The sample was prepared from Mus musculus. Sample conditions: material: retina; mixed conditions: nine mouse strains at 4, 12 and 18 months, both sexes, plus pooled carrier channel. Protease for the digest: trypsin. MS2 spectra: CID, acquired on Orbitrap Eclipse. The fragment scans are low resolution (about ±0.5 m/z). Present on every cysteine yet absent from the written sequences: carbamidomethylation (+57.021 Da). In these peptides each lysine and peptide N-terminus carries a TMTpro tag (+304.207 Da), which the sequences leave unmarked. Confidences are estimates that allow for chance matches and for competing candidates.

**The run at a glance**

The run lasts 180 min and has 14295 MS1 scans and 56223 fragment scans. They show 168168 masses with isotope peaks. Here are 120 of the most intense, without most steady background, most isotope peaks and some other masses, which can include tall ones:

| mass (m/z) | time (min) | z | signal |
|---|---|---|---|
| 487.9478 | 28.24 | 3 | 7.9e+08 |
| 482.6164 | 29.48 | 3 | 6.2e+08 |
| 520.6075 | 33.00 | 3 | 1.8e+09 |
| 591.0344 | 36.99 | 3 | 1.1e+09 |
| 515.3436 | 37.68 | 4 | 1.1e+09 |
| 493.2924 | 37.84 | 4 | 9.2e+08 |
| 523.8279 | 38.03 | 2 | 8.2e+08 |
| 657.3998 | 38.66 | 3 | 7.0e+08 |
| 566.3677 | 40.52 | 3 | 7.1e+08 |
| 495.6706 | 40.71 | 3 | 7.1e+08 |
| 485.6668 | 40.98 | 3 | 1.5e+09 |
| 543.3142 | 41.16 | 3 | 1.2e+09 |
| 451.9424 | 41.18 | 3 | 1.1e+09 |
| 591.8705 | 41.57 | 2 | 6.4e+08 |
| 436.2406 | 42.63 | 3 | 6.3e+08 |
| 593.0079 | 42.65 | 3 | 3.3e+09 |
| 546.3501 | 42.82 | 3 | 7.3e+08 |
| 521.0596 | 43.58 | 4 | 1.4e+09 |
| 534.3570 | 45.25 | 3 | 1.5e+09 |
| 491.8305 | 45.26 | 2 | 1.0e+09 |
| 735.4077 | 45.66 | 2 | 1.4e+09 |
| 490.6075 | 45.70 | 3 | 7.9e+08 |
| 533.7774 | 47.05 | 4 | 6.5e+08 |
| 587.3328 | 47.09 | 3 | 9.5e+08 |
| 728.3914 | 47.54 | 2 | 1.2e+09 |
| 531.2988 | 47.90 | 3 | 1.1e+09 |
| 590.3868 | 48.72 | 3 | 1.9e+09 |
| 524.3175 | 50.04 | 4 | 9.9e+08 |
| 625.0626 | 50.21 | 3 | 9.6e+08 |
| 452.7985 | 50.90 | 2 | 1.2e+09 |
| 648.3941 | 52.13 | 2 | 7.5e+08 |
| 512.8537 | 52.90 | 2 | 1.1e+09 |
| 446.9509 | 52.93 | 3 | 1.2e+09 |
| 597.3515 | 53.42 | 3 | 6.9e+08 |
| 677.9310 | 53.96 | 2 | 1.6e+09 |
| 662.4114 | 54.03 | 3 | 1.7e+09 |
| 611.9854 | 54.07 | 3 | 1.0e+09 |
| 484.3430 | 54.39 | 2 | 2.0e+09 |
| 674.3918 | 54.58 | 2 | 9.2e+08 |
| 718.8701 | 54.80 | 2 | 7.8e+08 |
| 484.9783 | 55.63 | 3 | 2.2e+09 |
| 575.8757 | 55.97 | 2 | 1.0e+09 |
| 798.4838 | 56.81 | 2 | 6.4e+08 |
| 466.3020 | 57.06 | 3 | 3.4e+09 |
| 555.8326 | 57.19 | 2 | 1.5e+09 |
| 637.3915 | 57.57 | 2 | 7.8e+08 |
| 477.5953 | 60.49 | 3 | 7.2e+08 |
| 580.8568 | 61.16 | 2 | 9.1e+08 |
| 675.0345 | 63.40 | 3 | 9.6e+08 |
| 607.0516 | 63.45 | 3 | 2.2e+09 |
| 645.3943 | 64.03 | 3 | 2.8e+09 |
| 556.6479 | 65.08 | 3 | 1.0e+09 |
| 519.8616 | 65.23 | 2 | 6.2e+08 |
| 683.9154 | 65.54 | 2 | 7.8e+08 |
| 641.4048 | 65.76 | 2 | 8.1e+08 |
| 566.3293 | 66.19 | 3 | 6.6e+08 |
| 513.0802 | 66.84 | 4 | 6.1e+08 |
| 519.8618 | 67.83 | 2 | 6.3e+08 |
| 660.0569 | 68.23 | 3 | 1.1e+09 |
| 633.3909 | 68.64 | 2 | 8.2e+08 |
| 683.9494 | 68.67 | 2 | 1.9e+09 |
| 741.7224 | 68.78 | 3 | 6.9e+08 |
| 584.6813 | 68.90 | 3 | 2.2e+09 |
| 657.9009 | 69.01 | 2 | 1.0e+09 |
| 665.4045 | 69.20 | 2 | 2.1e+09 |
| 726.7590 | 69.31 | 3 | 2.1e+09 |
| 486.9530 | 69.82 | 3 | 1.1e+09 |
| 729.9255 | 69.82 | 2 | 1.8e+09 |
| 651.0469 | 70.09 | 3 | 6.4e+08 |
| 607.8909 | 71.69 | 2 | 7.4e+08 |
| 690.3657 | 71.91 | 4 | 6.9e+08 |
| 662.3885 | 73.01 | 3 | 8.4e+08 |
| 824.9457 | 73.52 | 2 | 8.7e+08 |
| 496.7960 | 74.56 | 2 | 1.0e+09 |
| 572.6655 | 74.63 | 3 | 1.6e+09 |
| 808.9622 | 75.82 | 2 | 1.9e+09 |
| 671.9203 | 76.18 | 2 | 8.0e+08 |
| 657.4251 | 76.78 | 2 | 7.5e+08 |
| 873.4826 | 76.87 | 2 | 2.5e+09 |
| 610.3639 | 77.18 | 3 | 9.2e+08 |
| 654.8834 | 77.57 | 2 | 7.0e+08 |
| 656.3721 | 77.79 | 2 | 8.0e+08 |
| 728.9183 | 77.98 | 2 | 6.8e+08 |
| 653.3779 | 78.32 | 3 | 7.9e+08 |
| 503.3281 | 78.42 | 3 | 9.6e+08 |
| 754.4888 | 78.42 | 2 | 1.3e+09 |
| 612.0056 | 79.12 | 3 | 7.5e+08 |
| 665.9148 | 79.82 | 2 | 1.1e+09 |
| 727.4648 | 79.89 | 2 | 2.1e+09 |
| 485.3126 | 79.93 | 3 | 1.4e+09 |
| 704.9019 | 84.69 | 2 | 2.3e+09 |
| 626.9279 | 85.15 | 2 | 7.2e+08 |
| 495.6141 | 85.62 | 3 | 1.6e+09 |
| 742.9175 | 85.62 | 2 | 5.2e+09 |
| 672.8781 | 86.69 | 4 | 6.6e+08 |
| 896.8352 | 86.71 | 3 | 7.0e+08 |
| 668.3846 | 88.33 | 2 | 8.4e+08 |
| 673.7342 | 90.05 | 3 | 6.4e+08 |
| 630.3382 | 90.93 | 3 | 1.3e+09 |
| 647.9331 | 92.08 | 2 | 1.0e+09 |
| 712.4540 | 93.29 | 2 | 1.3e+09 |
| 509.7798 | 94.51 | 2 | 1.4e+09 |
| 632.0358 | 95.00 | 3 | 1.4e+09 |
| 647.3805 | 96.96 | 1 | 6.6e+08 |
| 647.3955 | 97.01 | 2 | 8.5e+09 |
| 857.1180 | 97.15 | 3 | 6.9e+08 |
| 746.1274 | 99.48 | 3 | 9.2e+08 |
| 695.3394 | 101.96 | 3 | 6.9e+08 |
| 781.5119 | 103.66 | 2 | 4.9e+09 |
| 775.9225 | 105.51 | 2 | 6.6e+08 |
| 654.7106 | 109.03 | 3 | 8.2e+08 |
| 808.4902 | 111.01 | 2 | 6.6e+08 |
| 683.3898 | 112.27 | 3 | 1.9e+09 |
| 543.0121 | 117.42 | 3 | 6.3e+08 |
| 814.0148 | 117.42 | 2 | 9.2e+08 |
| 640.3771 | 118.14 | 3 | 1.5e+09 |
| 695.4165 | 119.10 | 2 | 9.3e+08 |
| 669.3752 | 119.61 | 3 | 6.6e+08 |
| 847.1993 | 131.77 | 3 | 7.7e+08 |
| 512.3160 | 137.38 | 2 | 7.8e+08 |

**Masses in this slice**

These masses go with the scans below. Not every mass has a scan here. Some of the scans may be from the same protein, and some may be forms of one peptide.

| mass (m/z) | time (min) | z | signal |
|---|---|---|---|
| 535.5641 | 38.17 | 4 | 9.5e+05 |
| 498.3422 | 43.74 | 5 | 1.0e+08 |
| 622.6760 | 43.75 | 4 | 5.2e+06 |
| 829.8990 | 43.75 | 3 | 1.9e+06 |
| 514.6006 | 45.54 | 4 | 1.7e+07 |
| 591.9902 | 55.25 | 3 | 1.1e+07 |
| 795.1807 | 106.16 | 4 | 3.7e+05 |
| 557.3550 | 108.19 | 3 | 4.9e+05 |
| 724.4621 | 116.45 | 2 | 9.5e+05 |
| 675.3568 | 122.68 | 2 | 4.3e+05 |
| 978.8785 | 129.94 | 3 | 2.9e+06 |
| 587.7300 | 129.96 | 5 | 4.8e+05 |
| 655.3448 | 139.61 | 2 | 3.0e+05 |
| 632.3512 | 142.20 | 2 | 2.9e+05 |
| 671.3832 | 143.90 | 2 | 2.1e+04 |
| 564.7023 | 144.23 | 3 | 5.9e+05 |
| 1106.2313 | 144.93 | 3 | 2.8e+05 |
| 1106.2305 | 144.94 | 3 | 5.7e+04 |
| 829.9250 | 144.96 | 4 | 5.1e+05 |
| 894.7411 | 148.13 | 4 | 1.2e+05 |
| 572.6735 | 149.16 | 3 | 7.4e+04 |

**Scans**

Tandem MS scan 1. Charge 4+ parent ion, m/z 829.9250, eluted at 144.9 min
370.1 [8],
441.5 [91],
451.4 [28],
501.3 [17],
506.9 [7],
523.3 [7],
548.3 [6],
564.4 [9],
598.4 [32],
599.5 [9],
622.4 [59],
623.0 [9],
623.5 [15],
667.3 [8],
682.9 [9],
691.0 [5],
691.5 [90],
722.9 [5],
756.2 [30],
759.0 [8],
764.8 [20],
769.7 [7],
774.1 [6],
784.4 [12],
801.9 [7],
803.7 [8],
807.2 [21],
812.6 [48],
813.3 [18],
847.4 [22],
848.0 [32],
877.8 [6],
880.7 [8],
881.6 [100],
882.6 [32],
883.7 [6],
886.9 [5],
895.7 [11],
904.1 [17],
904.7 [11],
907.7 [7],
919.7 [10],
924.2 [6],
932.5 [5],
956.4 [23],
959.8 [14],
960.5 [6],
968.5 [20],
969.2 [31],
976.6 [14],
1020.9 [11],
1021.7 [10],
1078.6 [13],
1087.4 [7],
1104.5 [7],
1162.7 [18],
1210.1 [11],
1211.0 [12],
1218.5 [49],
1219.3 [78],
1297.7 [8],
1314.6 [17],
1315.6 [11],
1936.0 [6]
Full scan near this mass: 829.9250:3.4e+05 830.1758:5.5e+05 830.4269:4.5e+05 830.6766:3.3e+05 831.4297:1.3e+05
Suggested sequence: AFVPISGWNGDNMLEPSANMPWFK
Confidence: high
Peak annotations: y4 = 881.6, y4++ = 441.5, y9++ or a4 = 691.5, b3 = 622.4, b20++ = 1218.5, y11++ = 812.6, y2 = 598.4, y4 M+1 = 882.6, y10++ = 756.2, y1 = 451.4, b13++ = 847.4, b15++ = 968.5, b8 = 1162.7, b14++ = 904.1, b7 = 976.6, b15-H2O++ = 959.8, y3 = 784.4, y15++ = 1020.9, b6 = 919.7, y2 M+1 = 599.5, y5++ = 506.9, b2 = 523.3, b15 = 1936.0, y12++ = 877.8

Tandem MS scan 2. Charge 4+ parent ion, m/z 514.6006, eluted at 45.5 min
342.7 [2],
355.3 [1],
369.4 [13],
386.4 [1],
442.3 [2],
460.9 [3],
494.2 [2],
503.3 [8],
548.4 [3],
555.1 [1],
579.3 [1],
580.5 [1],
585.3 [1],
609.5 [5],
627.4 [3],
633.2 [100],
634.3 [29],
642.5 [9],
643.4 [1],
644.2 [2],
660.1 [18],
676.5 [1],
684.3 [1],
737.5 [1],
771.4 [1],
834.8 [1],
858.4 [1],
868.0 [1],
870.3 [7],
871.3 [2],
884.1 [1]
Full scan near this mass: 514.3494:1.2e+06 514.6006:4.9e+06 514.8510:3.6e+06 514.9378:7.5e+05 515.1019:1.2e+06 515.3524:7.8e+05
Suggested sequence: KPLKQPK
Confidence: high
Peak annotations: y6++ = 660.1, b1++ = 369.4, y2 = 548.4, b4+++ = 460.9

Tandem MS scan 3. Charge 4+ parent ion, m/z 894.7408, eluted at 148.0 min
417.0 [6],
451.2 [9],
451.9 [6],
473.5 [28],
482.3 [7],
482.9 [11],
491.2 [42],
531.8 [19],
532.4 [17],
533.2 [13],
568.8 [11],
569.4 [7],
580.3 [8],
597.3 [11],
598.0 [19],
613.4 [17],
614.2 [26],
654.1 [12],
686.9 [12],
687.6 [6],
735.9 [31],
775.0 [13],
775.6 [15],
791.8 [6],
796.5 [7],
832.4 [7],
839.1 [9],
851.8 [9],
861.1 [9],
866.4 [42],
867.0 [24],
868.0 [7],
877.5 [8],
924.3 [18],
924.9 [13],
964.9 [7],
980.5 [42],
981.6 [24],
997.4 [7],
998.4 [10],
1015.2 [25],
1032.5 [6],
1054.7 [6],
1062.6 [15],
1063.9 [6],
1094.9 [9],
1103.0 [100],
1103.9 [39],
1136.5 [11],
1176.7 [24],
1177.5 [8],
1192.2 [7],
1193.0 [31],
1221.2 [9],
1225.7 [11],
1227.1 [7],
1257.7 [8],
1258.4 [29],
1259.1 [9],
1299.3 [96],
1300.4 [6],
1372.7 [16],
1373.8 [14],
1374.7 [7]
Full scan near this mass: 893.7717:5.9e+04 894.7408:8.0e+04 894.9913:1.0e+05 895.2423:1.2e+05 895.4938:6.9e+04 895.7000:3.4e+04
Suggested sequence: DVPFSIVYFPLFANLNQLGRPSSEEK
Confidence: high
Peak annotations: y17++ = 1103.0, y6 = 980.5, a2 or y6++ = 491.2, y6 M+1 = 981.6, y14++ = 924.3, b9 = 1372.7, b7 = 1062.6, b9 M+1 = 1373.8, y11++ = 775.0, y9++ = 654.1, b8 = 1225.7, y8++ = 597.3, y7++ = 568.8, y7 = 1136.5, y19+++ = 839.1, y1 = 451.2, y2 = 580.3, y19++ = 1257.7, b18++ = 1192.2, b5-H2O = 832.4, y4 = 796.5, y15++ = 997.4

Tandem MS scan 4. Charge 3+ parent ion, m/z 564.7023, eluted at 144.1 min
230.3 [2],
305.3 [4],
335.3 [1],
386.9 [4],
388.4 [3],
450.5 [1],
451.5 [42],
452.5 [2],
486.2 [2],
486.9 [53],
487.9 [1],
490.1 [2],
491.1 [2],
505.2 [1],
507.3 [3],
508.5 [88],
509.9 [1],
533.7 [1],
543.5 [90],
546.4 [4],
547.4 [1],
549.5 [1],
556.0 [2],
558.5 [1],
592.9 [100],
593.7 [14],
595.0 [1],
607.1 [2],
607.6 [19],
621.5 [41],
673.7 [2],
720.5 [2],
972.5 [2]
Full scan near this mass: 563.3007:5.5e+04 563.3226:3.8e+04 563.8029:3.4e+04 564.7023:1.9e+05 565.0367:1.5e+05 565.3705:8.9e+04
Suggested sequence: ALAIVEALVGK
Confidence: high
Peak annotations: b9++ = 592.9, b8++ = 543.5, y2 = 508.5, b7++ = 486.9, y1 = 451.5, b10++ = 621.5, y3 = 607.6, b5++ = 386.9, y1 M+1 = 452.5

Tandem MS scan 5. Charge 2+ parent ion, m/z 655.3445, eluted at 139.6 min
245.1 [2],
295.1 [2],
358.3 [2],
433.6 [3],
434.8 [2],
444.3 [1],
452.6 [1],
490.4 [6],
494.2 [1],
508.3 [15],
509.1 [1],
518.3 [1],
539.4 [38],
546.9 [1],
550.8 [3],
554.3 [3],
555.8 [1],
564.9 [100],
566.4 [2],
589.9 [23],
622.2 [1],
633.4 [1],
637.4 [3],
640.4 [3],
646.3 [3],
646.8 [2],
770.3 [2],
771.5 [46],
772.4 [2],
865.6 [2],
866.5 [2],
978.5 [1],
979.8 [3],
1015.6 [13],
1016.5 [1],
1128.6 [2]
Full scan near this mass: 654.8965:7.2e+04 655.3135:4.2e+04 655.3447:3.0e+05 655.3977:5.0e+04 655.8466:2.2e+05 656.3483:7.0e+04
Suggested sequence: FSTMPFLY
Confidence: high
Peak annotations: y6 or b4 = 771.5, y4 or b2 = 539.4, b6 = 1015.6, parent-H2O++ = 646.3, b3 = 640.4, b6 M+1 = 1016.5

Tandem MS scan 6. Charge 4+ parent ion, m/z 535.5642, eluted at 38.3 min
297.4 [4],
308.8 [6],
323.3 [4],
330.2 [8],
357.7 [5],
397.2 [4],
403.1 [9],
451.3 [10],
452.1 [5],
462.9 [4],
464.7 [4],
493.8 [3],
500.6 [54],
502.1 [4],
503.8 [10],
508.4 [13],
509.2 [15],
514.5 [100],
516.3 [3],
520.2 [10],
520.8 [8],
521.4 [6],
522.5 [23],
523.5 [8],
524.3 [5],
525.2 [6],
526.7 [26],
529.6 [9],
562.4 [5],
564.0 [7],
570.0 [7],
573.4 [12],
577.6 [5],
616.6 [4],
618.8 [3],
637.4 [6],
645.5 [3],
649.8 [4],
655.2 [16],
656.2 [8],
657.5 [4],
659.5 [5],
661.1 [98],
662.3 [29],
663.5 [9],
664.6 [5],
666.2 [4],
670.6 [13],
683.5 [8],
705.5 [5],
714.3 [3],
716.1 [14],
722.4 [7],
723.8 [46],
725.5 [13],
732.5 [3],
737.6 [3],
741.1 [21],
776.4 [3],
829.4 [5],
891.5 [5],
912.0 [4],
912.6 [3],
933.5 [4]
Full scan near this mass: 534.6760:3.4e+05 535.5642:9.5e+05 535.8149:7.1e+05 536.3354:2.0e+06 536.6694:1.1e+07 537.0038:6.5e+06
Suggested sequence: SANQLDKDHAK
Confidence: high
Peak annotations: y6++ = 661.1, y2 = 522.5, b8++ = 741.1, y1 = 451.3, y5+++ = 403.1, y3++ = 330.2, y2 M+1 = 523.5, b7++ = 683.5, b4 = 705.5, y3 = 659.5, b6 = 933.5

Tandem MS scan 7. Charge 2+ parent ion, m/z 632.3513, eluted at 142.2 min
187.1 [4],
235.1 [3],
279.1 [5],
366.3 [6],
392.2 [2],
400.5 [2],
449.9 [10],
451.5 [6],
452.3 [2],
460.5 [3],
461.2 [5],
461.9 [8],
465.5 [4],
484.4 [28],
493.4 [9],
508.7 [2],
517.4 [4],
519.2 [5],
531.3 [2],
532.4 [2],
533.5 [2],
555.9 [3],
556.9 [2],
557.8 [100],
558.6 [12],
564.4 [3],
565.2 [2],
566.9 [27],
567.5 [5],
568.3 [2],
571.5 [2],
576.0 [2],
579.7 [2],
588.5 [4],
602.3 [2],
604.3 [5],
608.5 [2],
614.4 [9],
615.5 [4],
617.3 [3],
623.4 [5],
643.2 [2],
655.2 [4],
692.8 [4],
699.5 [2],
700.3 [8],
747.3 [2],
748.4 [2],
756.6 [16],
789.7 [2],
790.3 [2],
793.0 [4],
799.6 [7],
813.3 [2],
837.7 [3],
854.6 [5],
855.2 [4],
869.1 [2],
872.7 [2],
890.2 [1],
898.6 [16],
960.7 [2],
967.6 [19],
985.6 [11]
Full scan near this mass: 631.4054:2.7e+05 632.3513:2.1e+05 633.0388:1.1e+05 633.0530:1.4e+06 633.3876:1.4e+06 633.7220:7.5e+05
Suggested sequence: SPFYVSFL
Confidence: fairly high
Peak annotations: b6-H2O = 967.6, b5 = 898.6, b6 = 985.6, b4 = 799.6, y3 = 366.3, y2 = 279.1, y7-H2O = 854.6, y4 = 465.5, y7 = 872.7, a3 = 608.5

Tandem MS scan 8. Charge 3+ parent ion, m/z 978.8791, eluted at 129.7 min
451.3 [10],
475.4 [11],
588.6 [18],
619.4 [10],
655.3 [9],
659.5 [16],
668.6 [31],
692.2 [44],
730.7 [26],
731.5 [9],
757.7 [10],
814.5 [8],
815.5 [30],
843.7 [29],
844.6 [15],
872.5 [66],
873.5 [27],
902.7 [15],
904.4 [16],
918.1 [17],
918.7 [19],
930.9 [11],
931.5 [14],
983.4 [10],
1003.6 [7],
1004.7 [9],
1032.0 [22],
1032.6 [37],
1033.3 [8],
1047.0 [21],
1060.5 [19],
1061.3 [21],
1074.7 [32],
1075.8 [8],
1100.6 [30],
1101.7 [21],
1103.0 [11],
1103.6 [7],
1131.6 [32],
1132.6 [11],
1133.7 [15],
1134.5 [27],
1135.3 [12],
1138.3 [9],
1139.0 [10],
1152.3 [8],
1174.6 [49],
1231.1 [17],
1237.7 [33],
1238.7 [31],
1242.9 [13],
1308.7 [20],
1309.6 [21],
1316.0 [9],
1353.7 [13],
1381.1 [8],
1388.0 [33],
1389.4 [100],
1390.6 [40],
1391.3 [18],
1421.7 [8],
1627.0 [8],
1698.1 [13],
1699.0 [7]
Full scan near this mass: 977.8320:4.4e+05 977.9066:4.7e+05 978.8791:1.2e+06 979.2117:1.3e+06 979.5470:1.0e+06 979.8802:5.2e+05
Suggested sequence: GLIAAICAGPTALLAHEVGFGCK
Confidence: high
Peak annotations: y5 = 872.5, y20++ = 1174.6, b12-H2O++ = 692.2, y8 = 1237.7, b8 = 1074.7, b9 = 1131.6, y8 M+1 = 1238.7, y3 = 668.6, y7 = 1100.6, y4 = 815.5, b6 = 843.7, y5 M+1 = 873.5, b20++ = 1134.5, b5 = 730.7, b18++ = 1032.0, y17++ = 1047.0, y9 M+1 = 1309.6, y7 M+1 = 1101.7, y9 = 1308.7, b19++ = 1060.5, b3 = 588.6, y21++ = 1231.1, b16++ = 918.1, b4 = 659.5, y14++ = 902.7, b6 M+1 = 844.6, b15 = 1698.1, b22++ = 1242.9, b2 = 475.4, b9 M+1 = 1132.6, y19++ = 1139.0, y8++ = 619.4, b13++ = 757.7, y1 = 451.3, b5 M+1 = 731.5, b14 = 1627.0, y10 = 1421.7, b8 M+1 = 1075.8, b15 M+1 = 1699.0, b7 = 1003.6

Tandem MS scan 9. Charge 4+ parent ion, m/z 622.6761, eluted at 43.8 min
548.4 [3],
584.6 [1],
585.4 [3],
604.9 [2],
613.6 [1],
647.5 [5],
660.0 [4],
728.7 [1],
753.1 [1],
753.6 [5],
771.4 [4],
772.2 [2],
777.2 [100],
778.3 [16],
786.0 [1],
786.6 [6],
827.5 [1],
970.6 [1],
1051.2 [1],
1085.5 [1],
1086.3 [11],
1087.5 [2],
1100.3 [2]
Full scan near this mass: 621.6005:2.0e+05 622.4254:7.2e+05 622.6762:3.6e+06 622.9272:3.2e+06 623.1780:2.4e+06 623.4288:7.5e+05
Against scan 2, this peptide measures about 432.30 Da heavier. Shared peaks include that scan's y2 and y6++. Moved by the same mass, divided by the ion's charge: scan 2's b1++ to 585.4 (b2++ here).
Suggested sequence: KKPLKQPK
Confidence: fairly high
Peak annotations: b6+++ = 647.5, y6++ = 660.0, b2++ = 585.4, y2 = 548.4

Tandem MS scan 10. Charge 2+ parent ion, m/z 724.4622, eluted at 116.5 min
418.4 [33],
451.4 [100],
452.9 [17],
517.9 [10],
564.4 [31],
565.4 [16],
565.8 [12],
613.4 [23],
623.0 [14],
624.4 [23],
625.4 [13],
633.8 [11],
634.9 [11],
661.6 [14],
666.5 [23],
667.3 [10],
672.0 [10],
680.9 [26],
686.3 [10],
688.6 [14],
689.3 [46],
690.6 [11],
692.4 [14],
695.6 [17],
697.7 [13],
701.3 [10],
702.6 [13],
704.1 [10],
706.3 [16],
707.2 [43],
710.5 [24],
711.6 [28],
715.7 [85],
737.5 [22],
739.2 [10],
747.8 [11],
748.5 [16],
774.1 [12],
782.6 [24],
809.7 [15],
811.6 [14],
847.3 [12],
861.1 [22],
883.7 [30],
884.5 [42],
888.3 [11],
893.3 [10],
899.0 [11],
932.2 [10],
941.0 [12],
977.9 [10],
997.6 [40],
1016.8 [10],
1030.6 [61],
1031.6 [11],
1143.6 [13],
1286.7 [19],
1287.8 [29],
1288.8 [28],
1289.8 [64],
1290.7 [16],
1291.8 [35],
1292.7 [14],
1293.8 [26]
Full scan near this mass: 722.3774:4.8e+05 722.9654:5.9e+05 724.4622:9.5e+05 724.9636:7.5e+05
Suggested sequence: LFTAFIK
Confidence: high
Peak annotations: y1 = 451.4, parent-H2O++ = 715.7, y6 = 1030.6, b5 = 884.5, b6 = 997.6, b1 = 418.4, y2 = 564.4, y5 = 883.7, y3 = 711.6, y4 = 782.6, b3 = 666.5, b4 = 737.5, y6 M+1 = 1031.6, b3 M+1 = 667.3

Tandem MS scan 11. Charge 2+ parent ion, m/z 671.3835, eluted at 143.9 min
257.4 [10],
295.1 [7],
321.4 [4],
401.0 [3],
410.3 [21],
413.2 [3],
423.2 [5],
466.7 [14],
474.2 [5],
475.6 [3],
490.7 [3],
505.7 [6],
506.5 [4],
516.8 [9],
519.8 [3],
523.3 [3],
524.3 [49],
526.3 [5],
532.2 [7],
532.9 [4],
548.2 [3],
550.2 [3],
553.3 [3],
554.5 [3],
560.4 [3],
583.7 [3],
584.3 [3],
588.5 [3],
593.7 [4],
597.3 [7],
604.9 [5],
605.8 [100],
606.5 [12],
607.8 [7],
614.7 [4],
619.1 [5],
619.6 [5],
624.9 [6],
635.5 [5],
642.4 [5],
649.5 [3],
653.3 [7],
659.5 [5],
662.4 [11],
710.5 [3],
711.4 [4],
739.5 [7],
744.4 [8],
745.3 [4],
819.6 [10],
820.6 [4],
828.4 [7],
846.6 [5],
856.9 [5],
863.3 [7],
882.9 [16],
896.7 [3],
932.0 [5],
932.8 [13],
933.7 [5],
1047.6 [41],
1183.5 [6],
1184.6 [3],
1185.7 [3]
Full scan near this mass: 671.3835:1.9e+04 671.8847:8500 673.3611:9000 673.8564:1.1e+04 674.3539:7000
Suggested sequence: SINSILDYI
Confidence: high
Peak annotations: b7 = 1047.6, y3 = 410.3, b6 = 932.8, parent-H2O++ = 662.4, b5 = 819.6, b3 = 619.6, b5 M+1 = 820.6, y4 = 523.3

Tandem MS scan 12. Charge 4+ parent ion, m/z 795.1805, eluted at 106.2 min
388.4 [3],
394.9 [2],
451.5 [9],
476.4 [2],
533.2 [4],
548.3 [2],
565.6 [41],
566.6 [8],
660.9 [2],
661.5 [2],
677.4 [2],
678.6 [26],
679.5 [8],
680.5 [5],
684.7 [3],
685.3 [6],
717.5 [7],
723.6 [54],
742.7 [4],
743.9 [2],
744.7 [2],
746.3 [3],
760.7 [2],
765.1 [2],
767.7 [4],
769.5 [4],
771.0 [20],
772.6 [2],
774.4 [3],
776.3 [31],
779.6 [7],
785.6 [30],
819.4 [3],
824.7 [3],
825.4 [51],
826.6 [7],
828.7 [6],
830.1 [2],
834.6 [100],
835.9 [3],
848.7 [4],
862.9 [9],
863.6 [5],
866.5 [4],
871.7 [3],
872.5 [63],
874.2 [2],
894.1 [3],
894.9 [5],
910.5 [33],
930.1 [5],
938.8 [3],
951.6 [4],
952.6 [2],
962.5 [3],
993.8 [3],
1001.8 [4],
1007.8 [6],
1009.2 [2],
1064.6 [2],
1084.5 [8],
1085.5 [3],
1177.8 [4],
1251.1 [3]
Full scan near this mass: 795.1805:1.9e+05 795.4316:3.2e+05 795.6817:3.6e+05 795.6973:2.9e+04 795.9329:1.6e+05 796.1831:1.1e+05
Suggested sequence: GIELAYLQQLHSQHEDWFINK
Confidence: high
Peak annotations: y4 = 825.4, y2 = 565.6, y3 = 678.6, y1 = 451.5, y2 M+1 = 566.6, y3 M+1 = 679.5, b6 = 951.6, b6 M+1 = 952.6, b7 = 1064.6

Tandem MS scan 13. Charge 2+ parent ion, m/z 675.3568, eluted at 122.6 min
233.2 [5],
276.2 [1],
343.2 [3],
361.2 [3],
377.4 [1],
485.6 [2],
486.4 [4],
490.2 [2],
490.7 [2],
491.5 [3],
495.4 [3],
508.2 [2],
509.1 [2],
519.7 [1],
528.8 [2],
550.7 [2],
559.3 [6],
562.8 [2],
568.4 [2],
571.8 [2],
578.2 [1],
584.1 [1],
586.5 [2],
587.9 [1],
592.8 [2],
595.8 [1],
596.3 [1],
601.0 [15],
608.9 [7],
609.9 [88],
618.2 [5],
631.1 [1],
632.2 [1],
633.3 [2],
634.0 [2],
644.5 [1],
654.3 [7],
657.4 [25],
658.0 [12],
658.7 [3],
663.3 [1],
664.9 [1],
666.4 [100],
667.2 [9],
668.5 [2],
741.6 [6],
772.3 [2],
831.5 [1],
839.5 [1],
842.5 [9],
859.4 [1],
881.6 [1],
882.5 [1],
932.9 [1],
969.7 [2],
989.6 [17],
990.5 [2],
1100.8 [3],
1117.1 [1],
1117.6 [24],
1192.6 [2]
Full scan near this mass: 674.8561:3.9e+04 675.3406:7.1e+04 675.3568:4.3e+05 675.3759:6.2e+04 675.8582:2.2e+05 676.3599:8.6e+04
Suggested sequence: WSYTFQTL
Confidence: high
Peak annotations: parent-H2O++ = 666.4, b6 = 1117.6, b5 = 989.6, b4 = 842.5, b3 = 741.6, y2 = 233.2, y3 = 361.2, y3-H2O = 343.2, b1 = 491.5, y4 = 508.2, b5 M+1 = 990.5

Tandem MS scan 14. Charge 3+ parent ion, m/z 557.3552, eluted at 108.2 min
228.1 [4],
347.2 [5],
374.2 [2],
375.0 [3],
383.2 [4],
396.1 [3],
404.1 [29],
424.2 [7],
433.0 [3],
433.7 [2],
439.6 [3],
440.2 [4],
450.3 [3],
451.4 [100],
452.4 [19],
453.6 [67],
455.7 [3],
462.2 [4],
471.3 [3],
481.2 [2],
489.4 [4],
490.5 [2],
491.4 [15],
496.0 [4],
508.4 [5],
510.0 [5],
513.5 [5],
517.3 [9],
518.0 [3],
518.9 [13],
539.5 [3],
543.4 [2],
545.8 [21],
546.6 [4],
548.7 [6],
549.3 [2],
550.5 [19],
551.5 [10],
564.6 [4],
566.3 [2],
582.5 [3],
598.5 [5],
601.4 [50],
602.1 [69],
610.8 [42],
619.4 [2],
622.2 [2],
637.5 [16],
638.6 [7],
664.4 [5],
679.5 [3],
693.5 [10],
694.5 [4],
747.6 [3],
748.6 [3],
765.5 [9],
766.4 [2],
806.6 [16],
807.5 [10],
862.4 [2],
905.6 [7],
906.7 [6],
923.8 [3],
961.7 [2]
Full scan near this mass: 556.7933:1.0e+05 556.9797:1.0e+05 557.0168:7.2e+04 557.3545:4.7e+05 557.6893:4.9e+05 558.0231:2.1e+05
Suggested sequence: AFVAIVQSVK
Confidence: high
Peak annotations: y1 = 451.4, b6++ = 453.6, b9-H2O++ = 601.4, b9++ = 610.8, b5++ = 404.1, y2 = 550.5, y1 M+1 = 452.4, b5 = 806.6, y3 = 637.5, b4 = 693.5, b5 M+1 = 807.5, y4 = 765.5, b7++ = 517.3, y3 M+1 = 638.6, b6 = 905.6, b4 M+1 = 694.5, y6++ = 489.4, y5++ = 433.0, y4 M+1 = 766.4

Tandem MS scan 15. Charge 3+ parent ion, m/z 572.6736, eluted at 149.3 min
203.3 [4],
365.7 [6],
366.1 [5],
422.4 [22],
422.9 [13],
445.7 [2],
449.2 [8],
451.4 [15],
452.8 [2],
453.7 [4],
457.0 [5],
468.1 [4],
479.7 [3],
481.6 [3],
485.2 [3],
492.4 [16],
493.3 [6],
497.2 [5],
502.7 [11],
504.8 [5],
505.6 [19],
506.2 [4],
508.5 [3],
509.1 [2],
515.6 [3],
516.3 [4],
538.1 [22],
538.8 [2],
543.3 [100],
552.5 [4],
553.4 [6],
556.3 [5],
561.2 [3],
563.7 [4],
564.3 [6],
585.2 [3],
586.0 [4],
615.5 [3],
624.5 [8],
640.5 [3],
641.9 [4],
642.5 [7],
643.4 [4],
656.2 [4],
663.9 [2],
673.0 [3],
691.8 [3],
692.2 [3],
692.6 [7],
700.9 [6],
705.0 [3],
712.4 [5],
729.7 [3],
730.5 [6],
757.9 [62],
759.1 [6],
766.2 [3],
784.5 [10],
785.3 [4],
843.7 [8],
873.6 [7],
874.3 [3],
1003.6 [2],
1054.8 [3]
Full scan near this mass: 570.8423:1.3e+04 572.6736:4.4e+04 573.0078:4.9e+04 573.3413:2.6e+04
Relative to scan 8, the neutral mass is about 1218.62 Da lighter. Shared peaks include that scan's b5, b6, b7 and b13++. Moved by the same mass, divided by the ion's charge: that scan's b18++ to 422.4 (b6++ here), y10 to 203.3 (y2 here).
Suggested sequence: GLIAAICAGPTALLA
Confidence: fairly high
Peak annotations: b14+++ = 543.3, b13++ = 757.9, b6++ = 422.4, b8++ = 538.1, b7++ = 502.7, b6 = 843.7, y7-H2O = 624.5, y9 = 873.6, y7 = 642.5, b5 = 730.5, y2 = 203.3, b7 = 1003.6

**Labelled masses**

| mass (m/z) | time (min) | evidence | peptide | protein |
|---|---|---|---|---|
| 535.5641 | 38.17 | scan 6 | SANQLDKDHAK | Mtss2 |
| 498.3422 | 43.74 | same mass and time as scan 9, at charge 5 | KKPLKQPK | Tma7 |
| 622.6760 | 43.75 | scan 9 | KKPLKQPK | Tma7 |
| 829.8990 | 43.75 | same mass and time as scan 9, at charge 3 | KKPLKQPK | Tma7 |
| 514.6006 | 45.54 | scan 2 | KPLKQPK | Tma7 |
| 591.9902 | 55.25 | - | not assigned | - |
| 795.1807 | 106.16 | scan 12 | GIELAYLQQLHSQHEDWFINK | Dguok |
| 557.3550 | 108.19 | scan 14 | AFVAIVQSVK | Anxa6 |
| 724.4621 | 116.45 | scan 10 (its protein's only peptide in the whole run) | LFTAFIK | Adarb1 (rests on one peptide) |
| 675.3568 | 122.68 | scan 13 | WSYTFQTL | Dguok |
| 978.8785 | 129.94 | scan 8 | GLIAAICAGPTALLAHEVGFGCK | Park7 |
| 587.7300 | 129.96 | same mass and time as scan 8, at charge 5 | GLIAAICAGPTALLAHEVGFGCK | Park7 |
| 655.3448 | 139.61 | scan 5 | FSTMPFLY | Col4a2 |
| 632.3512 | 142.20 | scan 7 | SPFYVSFL | Slc25a22 |
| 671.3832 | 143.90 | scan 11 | SINSILDYI | Cops2 |
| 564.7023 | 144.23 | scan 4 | ALAIVEALVGK | Park7 |
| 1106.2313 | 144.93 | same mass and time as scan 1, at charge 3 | AFVPISGWNGDNMLEPSANMPWFK | Eef1a1 |
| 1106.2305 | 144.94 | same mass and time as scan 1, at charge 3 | AFVPISGWNGDNMLEPSANMPWFK | Eef1a1 |
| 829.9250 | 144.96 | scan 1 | AFVPISGWNGDNMLEPSANMPWFK | Eef1a1 |
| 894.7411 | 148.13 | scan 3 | DVPFSIVYFPLFANLNQLGRPSSEEK | Slc25a22 |
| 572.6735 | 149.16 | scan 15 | GLIAAICAGPTALLA | Park7 |

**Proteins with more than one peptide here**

- Scans 2 and 9: 2 peptides of Translation machinery-associated protein 7 (Tma7, Q8K003). These scans cover residues 9-16 of its 64 residues.
- Scans 3 and 7: 2 peptides of Mitochondrial glutamate carrier 1 (Slc25a22, Q9D6M3). These scans cover residues 197-230 of its 323 residues.
- Scans 4, 8 and 15: 3 peptides of Parkinson disease protein 7 homolog (Park7, Q99LX0). These scans cover residues 100-122 and 165-175 of its 189 residues.
- Scans 12 and 13: 2 peptides of Deoxyguanosine kinase, mitochondrial (Dguok, Q9QX60). These scans cover residues 106-113 and 213-233 of its 277 residues.